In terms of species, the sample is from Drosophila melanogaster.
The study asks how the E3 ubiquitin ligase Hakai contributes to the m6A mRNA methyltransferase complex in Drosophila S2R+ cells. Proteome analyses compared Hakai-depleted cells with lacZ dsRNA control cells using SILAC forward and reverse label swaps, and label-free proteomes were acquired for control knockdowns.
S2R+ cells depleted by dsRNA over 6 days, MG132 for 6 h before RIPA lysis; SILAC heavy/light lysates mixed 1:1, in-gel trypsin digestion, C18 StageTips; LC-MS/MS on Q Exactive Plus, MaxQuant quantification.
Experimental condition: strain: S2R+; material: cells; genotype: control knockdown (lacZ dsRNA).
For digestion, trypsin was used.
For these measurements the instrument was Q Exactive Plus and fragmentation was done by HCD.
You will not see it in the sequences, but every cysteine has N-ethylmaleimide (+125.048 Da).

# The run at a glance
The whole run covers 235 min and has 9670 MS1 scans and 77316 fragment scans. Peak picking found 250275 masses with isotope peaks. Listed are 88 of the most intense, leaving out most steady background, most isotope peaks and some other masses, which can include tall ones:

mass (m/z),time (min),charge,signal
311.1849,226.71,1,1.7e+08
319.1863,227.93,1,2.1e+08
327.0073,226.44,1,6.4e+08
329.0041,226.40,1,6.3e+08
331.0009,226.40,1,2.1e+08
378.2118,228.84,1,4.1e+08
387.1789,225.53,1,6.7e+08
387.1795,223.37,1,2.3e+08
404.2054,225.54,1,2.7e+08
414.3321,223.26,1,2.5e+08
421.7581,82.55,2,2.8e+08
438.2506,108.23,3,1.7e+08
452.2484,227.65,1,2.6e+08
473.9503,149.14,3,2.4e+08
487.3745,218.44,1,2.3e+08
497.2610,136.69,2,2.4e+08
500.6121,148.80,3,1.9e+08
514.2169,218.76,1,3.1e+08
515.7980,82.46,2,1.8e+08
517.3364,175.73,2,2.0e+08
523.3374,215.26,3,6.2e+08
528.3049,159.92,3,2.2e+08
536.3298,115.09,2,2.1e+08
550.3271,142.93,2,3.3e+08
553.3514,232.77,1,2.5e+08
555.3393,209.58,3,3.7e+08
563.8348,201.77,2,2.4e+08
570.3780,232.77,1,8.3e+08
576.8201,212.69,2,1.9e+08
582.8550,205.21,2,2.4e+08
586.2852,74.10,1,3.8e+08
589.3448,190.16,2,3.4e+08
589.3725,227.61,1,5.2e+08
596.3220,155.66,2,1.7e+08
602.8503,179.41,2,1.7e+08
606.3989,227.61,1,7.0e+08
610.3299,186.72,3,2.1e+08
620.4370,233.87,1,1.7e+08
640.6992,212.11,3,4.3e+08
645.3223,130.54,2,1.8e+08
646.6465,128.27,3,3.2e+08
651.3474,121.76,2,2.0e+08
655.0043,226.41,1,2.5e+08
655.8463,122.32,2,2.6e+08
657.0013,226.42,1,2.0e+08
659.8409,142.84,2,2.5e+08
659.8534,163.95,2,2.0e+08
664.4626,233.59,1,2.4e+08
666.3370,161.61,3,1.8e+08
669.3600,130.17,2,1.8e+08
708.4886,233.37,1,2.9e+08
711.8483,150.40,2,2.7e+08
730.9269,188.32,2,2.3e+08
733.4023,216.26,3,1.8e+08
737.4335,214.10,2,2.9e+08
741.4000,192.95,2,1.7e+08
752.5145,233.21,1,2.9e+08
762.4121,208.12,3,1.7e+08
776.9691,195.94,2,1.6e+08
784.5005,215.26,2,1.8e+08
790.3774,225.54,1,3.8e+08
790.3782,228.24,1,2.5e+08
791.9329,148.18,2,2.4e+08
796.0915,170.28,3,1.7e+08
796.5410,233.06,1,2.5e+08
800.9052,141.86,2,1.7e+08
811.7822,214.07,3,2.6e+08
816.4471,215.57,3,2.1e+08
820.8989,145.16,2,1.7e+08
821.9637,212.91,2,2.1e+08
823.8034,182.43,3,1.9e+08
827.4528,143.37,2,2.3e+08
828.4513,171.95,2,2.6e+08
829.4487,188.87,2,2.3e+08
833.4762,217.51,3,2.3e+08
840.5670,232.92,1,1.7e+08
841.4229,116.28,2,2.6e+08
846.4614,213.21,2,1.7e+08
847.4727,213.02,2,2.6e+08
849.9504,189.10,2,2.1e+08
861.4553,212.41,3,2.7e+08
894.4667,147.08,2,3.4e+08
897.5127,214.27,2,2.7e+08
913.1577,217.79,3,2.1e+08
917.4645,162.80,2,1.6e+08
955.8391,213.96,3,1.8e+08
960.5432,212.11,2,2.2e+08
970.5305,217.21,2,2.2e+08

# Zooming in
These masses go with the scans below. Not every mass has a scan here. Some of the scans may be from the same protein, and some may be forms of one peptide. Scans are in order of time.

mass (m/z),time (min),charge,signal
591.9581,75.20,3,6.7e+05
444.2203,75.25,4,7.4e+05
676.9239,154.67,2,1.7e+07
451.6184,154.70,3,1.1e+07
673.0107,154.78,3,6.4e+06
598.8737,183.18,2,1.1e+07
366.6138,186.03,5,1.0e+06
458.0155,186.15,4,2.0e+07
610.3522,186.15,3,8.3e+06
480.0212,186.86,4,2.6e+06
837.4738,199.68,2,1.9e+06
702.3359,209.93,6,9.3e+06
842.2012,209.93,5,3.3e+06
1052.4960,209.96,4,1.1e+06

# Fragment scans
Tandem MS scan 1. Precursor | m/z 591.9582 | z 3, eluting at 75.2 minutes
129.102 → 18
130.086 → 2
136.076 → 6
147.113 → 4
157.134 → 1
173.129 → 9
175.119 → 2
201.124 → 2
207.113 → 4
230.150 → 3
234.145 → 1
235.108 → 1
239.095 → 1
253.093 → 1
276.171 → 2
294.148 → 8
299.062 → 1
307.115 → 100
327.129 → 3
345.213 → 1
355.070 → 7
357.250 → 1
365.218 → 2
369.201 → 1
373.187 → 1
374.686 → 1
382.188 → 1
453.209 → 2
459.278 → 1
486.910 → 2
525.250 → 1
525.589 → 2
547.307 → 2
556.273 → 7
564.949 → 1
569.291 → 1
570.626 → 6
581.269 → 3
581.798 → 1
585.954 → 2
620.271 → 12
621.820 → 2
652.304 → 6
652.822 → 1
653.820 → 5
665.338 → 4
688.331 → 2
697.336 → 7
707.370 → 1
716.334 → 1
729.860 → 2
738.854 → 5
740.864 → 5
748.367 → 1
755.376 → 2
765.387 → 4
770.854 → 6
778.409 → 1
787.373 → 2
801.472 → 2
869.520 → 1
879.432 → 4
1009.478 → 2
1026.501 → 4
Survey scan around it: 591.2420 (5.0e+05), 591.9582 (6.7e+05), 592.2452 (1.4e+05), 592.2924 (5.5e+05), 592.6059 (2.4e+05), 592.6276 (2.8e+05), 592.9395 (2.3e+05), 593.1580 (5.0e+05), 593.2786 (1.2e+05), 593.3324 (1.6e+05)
Peaks accounted for: 147.113 y(1) +K | 294.148 y(2) +M[Oxidation] | 620.271 y(5) +PND | 748.367 y(6) +K | 374.686 y(6)++ | 1009.478 y(8) +NF | 729.860 y(12)++ | 486.910 y(12)+++ | 787.373 y(13)++ +D | 525.250 y(13)+++ | 201.124 b(2) +SL | 453.209 b(4) +DH | 581.269 b(5) +Q | 652.304 b(6) +A | 765.387 b(7) +I | 879.432 b(8) +N | 1026.501 b(9) +F | 740.864 b(13)++ | 129.102 y(1)-H2O | 130.086 y(1)-NH3 | 230.150 y(2)-CH4SO | 556.273 y(5)-CH4SO | 652.822 y(11)-NH3++ | 755.376 y(13)-CH4SO++ | 569.291 b(10)-NH3++ | 173.129 a(2) | 570.626 precursor-CH4SO+++ | 585.954 precursor-H2O+++ | 327.129 internal PND | 525.589 y(13)+++ isotope
Candidate peptides:
1. SLDHQAINFKPNDM[Oxidation]K, confident
From: Paired amphipathic helix protein Sin3a (Sin3A, A0A0B4K765)

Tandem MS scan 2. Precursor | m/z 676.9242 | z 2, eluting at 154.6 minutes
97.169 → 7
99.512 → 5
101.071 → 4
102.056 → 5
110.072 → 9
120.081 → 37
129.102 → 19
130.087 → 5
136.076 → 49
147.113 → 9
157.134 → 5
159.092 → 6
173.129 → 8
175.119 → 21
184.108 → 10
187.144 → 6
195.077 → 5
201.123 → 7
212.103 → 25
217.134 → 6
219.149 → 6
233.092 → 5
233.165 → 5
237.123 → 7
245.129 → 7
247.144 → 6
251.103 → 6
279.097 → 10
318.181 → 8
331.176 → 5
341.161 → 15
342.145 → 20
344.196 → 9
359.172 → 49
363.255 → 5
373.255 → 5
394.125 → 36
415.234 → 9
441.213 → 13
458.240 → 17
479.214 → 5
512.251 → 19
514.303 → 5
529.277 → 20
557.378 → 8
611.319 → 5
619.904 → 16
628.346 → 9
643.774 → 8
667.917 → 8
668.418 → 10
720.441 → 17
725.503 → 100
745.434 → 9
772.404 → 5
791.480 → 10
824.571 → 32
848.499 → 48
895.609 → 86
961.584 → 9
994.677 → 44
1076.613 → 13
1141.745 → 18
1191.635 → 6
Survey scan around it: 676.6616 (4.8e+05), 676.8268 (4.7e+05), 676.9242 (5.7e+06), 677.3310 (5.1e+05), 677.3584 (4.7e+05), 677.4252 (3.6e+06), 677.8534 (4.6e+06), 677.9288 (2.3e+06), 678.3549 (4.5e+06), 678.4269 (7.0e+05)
Peaks accounted for: 175.119 y(1) +R | 725.503 y(6) | 363.255 y(6)++ | 824.571 y(7) +V | 895.609 y(8) +A | 994.677 y(9) +V | 1141.745 y(10) +F | 619.904 y(11)++ +P | 212.103 b(2) +NP | 359.172 b(3) +F | 458.240 b(4) +V | 529.277 b(5) +A | 628.346 b(6) +V | 195.077 b(2)-NH3 | 341.161 b(3)-H2O | 342.145 b(3)-NH3 | 441.213 b(4)-NH3 | 512.251 b(5)-NH3 | 611.319 b(6)-NH3 | 184.108 a(2) | 331.176 a(3) | 667.917 precursor-H2O++ | 668.418 precursor-NH3++ | 217.134 internal PF-CO | 219.149 internal FV-CO | 245.129 internal PF | 247.144 internal FV | 318.181 internal FVA | 344.196 internal PFV | 415.234 internal PFVA | 514.303 internal PFVAV | 120.081 Imm-F
Candidate peptides:
1. NPFVAVPIVLKR, confident
From: Paired amphipathic helix protein Sin3a (Sin3A, A0A0B4K765)
Probably mixed in: YDDLGAYAIVVR, charge 2, m/z 677.85; its peaks: 279.097 b(2) | 373.255 y(3) | 394.125 b(3) | 557.378 y(5) | 720.441 y(6) | 791.480 y(7) | 848.499 y(8) | 961.584 y(9) | 1076.613 y(10) | 1191.635 y(11)

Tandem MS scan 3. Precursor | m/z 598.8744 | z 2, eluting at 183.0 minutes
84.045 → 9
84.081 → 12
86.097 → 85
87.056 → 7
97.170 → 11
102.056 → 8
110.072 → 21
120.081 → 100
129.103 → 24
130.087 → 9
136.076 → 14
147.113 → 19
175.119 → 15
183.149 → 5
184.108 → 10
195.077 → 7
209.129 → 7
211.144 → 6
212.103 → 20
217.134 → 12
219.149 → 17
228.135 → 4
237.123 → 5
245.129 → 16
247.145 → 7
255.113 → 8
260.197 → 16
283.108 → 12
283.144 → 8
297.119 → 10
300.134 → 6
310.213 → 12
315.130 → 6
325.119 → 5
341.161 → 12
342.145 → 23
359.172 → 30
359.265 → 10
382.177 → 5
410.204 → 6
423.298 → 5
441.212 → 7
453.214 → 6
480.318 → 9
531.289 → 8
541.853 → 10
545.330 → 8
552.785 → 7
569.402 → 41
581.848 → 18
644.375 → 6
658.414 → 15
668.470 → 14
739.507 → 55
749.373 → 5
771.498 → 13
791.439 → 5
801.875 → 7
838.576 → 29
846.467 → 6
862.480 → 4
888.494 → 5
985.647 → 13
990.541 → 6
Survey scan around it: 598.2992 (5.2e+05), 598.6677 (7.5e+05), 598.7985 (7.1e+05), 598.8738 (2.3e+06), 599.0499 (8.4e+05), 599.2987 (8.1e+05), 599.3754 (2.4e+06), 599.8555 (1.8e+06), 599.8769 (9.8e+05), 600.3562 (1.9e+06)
Compared with scan 2, this peptide measures about 156.10 Da lighter. Shared peaks include that scan's b(2) and b(3). Shifted by that mass: that scan's y(6) to 569.402 (y(5) here), y(7) to 668.470 (y(6) here), y(8) to 739.507 (y(7) here), y(9) to 838.576 (y(8) here), y(10) to 985.647 (y(9) here).
Peaks accounted for: 147.113 y(1) +K | 260.197 y(2) +L | 359.265 y(3) +V | 569.402 y(5) +PI | 668.470 y(6) +V | 739.507 y(7) +A | 838.576 y(8) +V | 985.647 y(9) +F | 541.853 y(10)++ +P | 212.103 b(2) +NP | 359.172 b(3) +F | 129.103 y(1)-H2O | 130.087 y(1)-NH3 | 195.077 b(2)-NH3 | 341.161 b(3)-H2O | 342.145 b(3)-NH3 | 441.212 b(4)-NH3 | 87.056 a(1) | 184.108 a(2) | 183.149 internal PI-CO | 211.144 internal PI | 217.134 internal PF-CO | 219.149 internal FV-CO | 245.129 internal PF | 247.145 internal FV | 310.213 internal VPI | 423.298 internal PIVL | 84.081 Imm-K-NH3 | 86.097 Imm-L/I | 120.081 Imm-F
Candidate peptides:
1. NPFVAVPIVLK, confident
From: Paired amphipathic helix protein Sin3a (Sin3A, A0A0B4K765)

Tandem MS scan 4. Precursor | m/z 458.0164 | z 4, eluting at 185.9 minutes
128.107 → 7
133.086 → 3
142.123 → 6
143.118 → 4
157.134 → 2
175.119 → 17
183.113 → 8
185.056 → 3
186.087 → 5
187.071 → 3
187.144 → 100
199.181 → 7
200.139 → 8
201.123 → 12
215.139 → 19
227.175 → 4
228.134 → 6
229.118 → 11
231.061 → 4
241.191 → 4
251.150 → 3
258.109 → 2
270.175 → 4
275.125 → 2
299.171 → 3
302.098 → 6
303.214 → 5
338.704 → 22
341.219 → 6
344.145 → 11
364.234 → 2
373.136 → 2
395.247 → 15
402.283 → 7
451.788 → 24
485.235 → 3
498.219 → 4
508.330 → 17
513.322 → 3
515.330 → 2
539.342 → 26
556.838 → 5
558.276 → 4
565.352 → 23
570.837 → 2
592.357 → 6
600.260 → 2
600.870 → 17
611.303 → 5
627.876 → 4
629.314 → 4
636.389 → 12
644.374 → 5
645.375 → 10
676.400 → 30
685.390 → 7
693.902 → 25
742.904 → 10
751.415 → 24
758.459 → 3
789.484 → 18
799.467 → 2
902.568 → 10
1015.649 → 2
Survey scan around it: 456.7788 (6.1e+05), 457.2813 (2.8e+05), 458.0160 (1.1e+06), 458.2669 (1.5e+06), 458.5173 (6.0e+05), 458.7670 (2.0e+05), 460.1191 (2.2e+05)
Peaks accounted for: 175.119 y(1) +R | 303.214 y(2) +K | 402.283 y(3) +V | 539.342 y(4) +H | 270.175 y(4)++ | 676.400 y(5) +H | 338.704 y(5)++ | 789.484 y(6) +I | 395.247 y(6)++ | 902.568 y(7) +L | 451.788 y(7)++ | 1015.649 y(8) +L | 508.330 y(8)++ | 565.352 y(9)++ +N | 600.870 y(10)++ +A | 636.389 y(11)++ +A | 693.902 y(12)++ +D | 751.415 y(13)++ +D | 215.139 b(2) +TI | 558.276 b(5) +LDD | 629.314 b(6) +A | 556.838 y(9)-NH3++ | 592.357 y(10)-NH3++ | 627.876 y(11)-NH3++ | 685.390 y(12)-NH3++ | 742.904 y(13)-NH3++ | 611.303 b(6)-H2O | 187.144 a(2) | 186.087 internal AN | 187.071 internal DA | 199.181 internal IL-CO | 200.139 internal NL-CO | 201.123 internal LD-CO | 227.175 internal IL | 228.134 internal NL | 229.118 internal LD | 231.061 internal DD | 251.150 internal IH | 258.109 internal DAA | 275.125 internal HH | 299.171 internal ANL | 302.098 internal DDA | 341.219 internal NLL | 344.145 internal LDD | 364.234 internal LIH | 373.136 internal DDAA
Candidate peptides:
1. TILDDAANLLIHHVKR, confident
From: Paired amphipathic helix protein Sin3a (Sin3A, A0A0B4K765)

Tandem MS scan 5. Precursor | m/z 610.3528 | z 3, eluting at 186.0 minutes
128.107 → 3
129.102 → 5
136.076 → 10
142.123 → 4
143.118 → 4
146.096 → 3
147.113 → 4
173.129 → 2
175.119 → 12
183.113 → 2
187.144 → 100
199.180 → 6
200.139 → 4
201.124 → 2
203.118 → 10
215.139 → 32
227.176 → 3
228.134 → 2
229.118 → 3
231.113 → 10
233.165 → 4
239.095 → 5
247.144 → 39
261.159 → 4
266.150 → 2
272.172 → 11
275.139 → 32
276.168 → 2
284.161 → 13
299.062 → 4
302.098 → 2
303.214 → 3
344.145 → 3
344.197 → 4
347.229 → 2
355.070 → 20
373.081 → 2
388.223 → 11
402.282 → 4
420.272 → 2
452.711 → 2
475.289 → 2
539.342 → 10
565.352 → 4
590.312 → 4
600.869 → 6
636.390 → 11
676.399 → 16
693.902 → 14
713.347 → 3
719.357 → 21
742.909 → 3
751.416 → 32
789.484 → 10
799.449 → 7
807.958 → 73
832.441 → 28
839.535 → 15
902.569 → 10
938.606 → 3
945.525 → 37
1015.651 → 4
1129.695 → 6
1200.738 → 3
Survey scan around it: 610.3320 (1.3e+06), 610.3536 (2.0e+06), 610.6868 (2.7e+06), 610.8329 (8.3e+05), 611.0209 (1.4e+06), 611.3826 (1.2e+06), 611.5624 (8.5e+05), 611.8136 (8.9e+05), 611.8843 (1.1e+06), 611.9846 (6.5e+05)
The same neutral mass as scan 4, at another charge and at about the same time. Shared peaks include scan 4's y(6), y(7), y(8), y(9)++, y(10)++, y(11)++, y(12)++ and y(13)++.
Peaks accounted for: 175.119 y(1) +R | 303.214 y(2) +K | 402.282 y(3) +V | 539.342 y(4) +H | 676.399 y(5) +H | 789.484 y(6) +I | 902.569 y(7) +L | 1015.651 y(8) +L | 1129.695 y(9) +N | 565.352 y(9)++ | 1200.738 y(10) +A | 600.869 y(10)++ | 636.390 y(11)++ +A | 693.902 y(12)++ +D | 751.416 y(13)++ +D | 807.958 y(14)++ +L | 215.139 b(2) +TI | 742.909 y(13)-NH3++ | 799.449 y(14)-NH3++ | 187.144 a(2) | 199.180 internal IL-CO | 200.139 internal NL-CO | 201.124 internal LD-CO | 227.176 internal IL | 228.134 internal NL | 229.118 internal LD | 302.098 internal DDA | 344.145 internal LDD
Candidate peptides:
1. TILDDAANLLIHHVKR, confident
From: Paired amphipathic helix protein Sin3a (Sin3A, A0A0B4K765)

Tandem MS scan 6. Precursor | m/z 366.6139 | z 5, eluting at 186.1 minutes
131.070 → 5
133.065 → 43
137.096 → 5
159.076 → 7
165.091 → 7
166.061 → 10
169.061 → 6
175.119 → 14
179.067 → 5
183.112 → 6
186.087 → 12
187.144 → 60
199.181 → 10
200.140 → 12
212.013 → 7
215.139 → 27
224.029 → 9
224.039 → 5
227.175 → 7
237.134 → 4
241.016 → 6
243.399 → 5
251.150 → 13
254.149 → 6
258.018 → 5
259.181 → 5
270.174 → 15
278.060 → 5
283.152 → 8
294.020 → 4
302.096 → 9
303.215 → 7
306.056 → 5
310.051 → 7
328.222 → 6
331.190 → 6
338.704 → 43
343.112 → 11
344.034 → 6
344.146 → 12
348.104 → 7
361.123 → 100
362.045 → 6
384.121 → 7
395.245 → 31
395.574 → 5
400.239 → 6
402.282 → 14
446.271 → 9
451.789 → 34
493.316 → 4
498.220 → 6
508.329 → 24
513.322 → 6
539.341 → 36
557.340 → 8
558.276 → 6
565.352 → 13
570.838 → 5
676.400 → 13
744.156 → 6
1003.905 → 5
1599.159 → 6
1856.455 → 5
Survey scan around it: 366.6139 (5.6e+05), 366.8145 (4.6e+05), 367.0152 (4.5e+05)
The same neutral mass as scan 4, in a different charge state and at about the same time. Recurring here: that scan's y(4), y(4)++, y(5), y(5)++, y(6)++, y(7)++, y(8)++ and y(9)++.
Peaks accounted for: 175.119 y(1) +R | 303.215 y(2) +K | 402.282 y(3) +V | 539.341 y(4) +H | 270.174 y(4)++ | 676.400 y(5) +H | 338.704 y(5)++ | 395.245 y(6)++ +I | 451.789 y(7)++ +L | 508.329 y(8)++ +L | 565.352 y(9)++ +N | 215.139 b(2) +TI | 328.222 b(3) +L | 558.276 b(5) +DD | 187.144 a(2) | 186.087 internal AN | 199.181 internal IL-CO | 227.175 internal IL | 237.134 internal HV | 251.150 internal IH | 302.096 internal DDA | 344.146 internal LDD
Candidate peptides:
1. TILDDAANLLIHHVKR, confident
From: Paired amphipathic helix protein Sin3a (Sin3A, A0A0B4K765)

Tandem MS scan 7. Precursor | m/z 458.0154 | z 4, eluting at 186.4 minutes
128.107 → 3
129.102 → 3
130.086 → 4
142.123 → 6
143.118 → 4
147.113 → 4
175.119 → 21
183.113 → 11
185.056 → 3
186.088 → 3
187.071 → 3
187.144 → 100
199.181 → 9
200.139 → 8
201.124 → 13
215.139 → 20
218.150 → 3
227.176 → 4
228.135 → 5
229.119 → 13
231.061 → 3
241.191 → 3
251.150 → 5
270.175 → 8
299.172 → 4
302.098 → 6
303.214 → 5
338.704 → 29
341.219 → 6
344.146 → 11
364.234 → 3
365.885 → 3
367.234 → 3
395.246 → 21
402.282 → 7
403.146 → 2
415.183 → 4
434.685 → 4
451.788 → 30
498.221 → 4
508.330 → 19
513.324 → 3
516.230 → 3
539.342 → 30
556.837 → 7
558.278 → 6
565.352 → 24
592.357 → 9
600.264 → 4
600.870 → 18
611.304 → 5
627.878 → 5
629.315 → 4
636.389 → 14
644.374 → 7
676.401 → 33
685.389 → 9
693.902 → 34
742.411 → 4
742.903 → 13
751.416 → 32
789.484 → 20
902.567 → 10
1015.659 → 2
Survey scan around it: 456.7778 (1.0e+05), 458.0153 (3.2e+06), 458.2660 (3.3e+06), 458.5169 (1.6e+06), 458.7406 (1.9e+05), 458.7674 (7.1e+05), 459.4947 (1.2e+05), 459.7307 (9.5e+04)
The same neutral mass as scan 6, in a different charge state and at about the same time. Shared peaks include that scan's y(4), y(4)++, y(5), y(5)++, y(6)++, y(7)++, y(8)++ and y(9)++.
Peaks accounted for: 175.119 y(1) +R | 303.214 y(2) +K | 402.282 y(3) +V | 539.342 y(4) +H | 270.175 y(4)++ | 676.401 y(5) +H | 338.704 y(5)++ | 789.484 y(6) +I | 395.246 y(6)++ | 902.567 y(7) +L | 451.788 y(7)++ | 1015.659 y(8) +L | 508.330 y(8)++ | 565.352 y(9)++ +N | 600.870 y(10)++ +A | 636.389 y(11)++ +A | 693.902 y(12)++ +D | 751.416 y(13)++ +D | 215.139 b(2) +TI | 558.278 b(5) +LDD | 629.315 b(6) +A | 556.837 y(9)-NH3++ | 592.357 y(10)-NH3++ | 627.878 y(11)-NH3++ | 685.389 y(12)-NH3++ | 742.411 y(13)-H2O++ | 742.903 y(13)-NH3++ | 611.304 b(6)-H2O | 187.144 a(2) | 186.088 internal AN | 187.071 internal DA | 199.181 internal IL-CO | 200.139 internal NL-CO | 201.124 internal LD-CO | 227.176 internal IL | 228.135 internal NL | 229.119 internal LD | 231.061 internal DD | 251.150 internal IH | 299.172 internal ANL | 302.098 internal DDA | 341.219 internal NLL | 344.146 internal LDD | 364.234 internal LIH | 415.183 internal LDDA
Candidate peptides:
1. TILDDAANLLIHHVKR, confident
From: Paired amphipathic helix protein Sin3a (Sin3A, A0A0B4K765)

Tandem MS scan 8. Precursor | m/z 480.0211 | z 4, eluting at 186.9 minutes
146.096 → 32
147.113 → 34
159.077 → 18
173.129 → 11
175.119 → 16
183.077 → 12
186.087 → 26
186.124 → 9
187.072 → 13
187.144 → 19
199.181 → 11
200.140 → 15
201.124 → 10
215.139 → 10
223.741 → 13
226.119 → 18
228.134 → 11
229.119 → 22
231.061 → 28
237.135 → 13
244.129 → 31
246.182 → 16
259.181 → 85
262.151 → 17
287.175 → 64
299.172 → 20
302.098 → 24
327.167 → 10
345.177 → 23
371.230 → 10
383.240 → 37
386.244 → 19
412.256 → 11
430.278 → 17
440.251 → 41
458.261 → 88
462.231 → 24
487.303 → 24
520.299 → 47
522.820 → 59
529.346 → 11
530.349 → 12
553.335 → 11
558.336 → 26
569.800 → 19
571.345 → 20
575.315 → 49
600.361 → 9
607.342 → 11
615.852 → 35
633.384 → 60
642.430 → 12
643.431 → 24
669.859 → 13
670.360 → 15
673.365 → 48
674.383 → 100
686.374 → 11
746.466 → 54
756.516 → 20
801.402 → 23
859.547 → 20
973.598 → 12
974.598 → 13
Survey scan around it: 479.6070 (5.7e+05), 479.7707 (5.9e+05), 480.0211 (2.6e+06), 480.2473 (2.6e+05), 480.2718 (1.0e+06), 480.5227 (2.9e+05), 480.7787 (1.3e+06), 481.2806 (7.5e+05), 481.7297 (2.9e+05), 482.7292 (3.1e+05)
Peaks accounted for: 147.113 y(1) +K | 246.182 y(2) +V | 383.240 y(3) +H | 520.299 y(4) +H | 633.384 y(5) +I | 746.466 y(6) +L | 859.547 y(7) +L | 430.278 y(7)++ | 973.598 y(8) +N | 487.303 y(8)++ | 522.820 y(9)++ +A | 558.336 y(10)++ +A | 615.852 y(11)++ +D | 673.365 y(12)++ +D | 244.129 b(2) +DK | 345.177 b(3) +T | 458.261 b(4) +I | 571.345 b(5) +L | 686.374 b(6) +D | 801.402 b(7) +D | 607.342 y(11)-NH3++ | 226.119 b(2)-H2O | 327.167 b(3)-H2O | 440.251 b(4)-H2O | 553.335 b(5)-H2O | 159.077 internal DA-CO | 186.087 internal AN | 187.072 internal DA | 187.144 internal TI-CO | 200.140 internal NL-CO | 201.124 internal LD-CO | 215.139 internal TI | 228.134 internal NL | 229.119 internal LD | 231.061 internal DD | 237.135 internal HV | 299.172 internal ANL | 302.098 internal DDA | 412.256 internal ANLL | 974.598 y(8) isotope
Candidate peptides:
1. DKTILDDAANLLIHHVK as its M+1 isotope, confident
From: Paired amphipathic helix protein Sin3a (Sin3A, A0A0B4K765)

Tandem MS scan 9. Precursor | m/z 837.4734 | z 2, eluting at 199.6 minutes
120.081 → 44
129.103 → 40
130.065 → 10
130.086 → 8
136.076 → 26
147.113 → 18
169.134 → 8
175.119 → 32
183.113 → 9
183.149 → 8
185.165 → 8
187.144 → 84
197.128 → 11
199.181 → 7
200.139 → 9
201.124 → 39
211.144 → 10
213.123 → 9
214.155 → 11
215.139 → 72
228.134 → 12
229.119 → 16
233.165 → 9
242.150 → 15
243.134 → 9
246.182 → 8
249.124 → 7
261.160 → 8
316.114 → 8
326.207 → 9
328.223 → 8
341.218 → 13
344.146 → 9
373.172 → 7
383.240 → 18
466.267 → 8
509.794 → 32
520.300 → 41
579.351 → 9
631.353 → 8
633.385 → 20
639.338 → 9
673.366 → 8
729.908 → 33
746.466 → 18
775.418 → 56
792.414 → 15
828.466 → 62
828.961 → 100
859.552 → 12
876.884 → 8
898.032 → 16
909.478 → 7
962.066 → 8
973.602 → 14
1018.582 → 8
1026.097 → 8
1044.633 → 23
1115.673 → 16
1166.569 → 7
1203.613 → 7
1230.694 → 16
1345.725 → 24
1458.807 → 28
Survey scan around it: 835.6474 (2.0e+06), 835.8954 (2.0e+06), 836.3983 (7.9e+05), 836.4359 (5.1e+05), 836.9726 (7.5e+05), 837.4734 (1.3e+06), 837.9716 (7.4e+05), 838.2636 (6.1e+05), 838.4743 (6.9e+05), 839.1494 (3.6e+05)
Peaks accounted for: 147.113 y(1) +K | 246.182 y(2) +V | 383.240 y(3) +H | 520.300 y(4) +H | 633.385 y(5) +I | 746.466 y(6) +L | 859.552 y(7) +L | 973.602 y(8) +N | 1044.633 y(9) +A | 1115.673 y(10) +A | 1230.694 y(11) +D | 1345.725 y(12) +D | 673.366 y(12)++ | 1458.807 y(13) +L | 729.908 y(13)++ | 215.139 b(2) +TI | 328.223 b(3) +L | 129.103 y(1)-H2O | 130.086 y(1)-NH3 | 197.128 b(2)-H2O | 187.144 a(2) | 828.466 precursor-NH3++ | 200.139 internal NL-CO | 201.124 internal LD-CO | 228.134 internal NL | 229.119 internal LD | 341.218 internal NLL | 344.146 internal LDD | 828.961 precursor-NH3++ isotope
Candidate peptides:
1. TILDDAANLLIHHVK as its M+1 isotope, confident
From: Paired amphipathic helix protein Sin3a (Sin3A, A0A0B4K765)

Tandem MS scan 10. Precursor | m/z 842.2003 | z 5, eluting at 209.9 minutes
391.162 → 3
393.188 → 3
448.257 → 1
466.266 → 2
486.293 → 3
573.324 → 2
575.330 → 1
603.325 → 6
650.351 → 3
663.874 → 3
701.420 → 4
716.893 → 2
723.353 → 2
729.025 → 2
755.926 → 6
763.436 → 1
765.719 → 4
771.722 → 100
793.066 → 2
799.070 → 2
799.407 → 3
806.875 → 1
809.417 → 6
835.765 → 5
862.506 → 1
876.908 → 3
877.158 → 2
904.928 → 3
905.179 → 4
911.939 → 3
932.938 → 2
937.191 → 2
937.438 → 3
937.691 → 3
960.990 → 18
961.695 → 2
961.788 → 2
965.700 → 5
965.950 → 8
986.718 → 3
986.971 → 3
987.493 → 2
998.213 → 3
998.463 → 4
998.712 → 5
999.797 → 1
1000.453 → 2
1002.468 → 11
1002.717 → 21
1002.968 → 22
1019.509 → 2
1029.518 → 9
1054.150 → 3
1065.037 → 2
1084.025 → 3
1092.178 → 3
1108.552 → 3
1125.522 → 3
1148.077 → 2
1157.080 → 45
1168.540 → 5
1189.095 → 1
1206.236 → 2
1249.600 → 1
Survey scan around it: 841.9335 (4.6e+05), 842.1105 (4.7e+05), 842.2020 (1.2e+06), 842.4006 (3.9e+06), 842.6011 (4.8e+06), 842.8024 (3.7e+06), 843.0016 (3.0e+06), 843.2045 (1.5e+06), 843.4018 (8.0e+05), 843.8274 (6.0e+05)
Peaks accounted for: 650.351 y(5) | 763.436 y(6) +L | 862.506 y(7) +V | 755.926 y(13)++ | 999.797 y(25)+++ | 1054.150 y(26)+++ +Y | 1125.522 y(28)+++ +TL | 1168.540 y(29)+++ +E | 1206.236 y(30)+++ +I | 1029.518 b(9)-H2O
Candidate peptides:
1. SLFNEIETLYDERHDQEDDAM[Oxidation]EPFGPHLVLPYKDK, fairly confident
From: Paired amphipathic helix protein Sin3a (Sin3A, A0A0B4K765)

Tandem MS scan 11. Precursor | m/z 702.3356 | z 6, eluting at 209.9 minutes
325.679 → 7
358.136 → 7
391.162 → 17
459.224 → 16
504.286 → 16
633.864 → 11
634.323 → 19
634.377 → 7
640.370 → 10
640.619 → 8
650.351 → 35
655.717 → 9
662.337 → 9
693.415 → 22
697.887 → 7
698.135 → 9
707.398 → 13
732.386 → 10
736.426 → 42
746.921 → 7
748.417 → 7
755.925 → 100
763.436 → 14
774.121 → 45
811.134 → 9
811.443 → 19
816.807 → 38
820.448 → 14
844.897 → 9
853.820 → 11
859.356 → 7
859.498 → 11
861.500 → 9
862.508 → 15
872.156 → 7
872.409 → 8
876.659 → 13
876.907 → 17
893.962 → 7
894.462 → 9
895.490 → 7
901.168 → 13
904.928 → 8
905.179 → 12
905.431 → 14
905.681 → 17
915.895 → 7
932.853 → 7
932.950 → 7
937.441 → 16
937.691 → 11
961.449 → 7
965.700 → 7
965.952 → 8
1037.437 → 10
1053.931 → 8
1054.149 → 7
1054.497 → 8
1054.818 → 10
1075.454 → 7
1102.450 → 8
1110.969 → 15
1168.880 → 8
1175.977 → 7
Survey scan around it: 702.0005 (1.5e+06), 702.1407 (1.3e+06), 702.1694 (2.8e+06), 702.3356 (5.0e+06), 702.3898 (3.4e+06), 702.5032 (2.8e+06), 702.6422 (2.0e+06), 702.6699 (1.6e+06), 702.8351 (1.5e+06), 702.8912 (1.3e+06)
Peaks accounted for: 650.351 y(5) | 325.679 y(5)++ | 763.436 y(6) +L | 862.508 y(7) +V | 633.864 y(11)++ | 707.398 y(12)++ +F | 755.925 y(13)++ +P | 504.286 y(13)+++ | 820.448 y(14)++ +E | 893.962 y(15)++ +M[Oxidation] | 961.449 y(24)+++ | 1054.149 y(26)+++ +YD | 746.921 y(13)-H2O++ | 811.443 y(14)-H2O++ | 391.162 internal FNE | 894.462 y(15)++ isotope
Candidate peptides:
1. SLFNEIETLYDERHDQEDDAM[Oxidation]EPFGPHLVLPYKDK as its M+2 isotope, fairly confident
From: Paired amphipathic helix protein Sin3a (Sin3A, A0A0B4K765)

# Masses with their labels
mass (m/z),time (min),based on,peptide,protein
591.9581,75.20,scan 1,SLDHQAINFKPNDM[Oxidation]K,Sin3A
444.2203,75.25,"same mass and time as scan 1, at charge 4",SLDHQAINFKPNDM[Oxidation]K,Sin3A
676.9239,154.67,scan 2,NPFVAVPIVLKR,Sin3A
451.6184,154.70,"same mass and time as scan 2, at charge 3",NPFVAVPIVLKR,Sin3A
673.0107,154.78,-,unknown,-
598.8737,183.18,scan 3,NPFVAVPIVLK,Sin3A
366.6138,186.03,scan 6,TILDDAANLLIHHVKR,Sin3A
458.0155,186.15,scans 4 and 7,TILDDAANLLIHHVKR,Sin3A
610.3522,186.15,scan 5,TILDDAANLLIHHVKR,Sin3A
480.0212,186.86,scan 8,DKTILDDAANLLIHHVK as its M+1 isotope,Sin3A
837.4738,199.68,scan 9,TILDDAANLLIHHVK as its M+1 isotope,Sin3A
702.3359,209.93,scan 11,SLFNEIETLYDERHDQEDDAM[Oxidation]EPFGPHLVLPYKDK as its M+2 isotope,Sin3A
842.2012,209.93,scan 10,SLFNEIETLYDERHDQEDDAM[Oxidation]EPFGPHLVLPYKDK,Sin3A
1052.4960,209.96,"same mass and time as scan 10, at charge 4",SLFNEIETLYDERHDQEDDAM[Oxidation]EPFGPHLVLPYKDK,Sin3A

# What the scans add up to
- Scans 1, 2, 3, 4, 5, 6, 7, 8, 9, 10 and 11: 7 peptides of Paired amphipathic helix protein Sin3a (Sin3A, A0A0B4K765). These scans cover residues 1174-1185, 1215-1229 and 1235-1285 of its 2066 residues.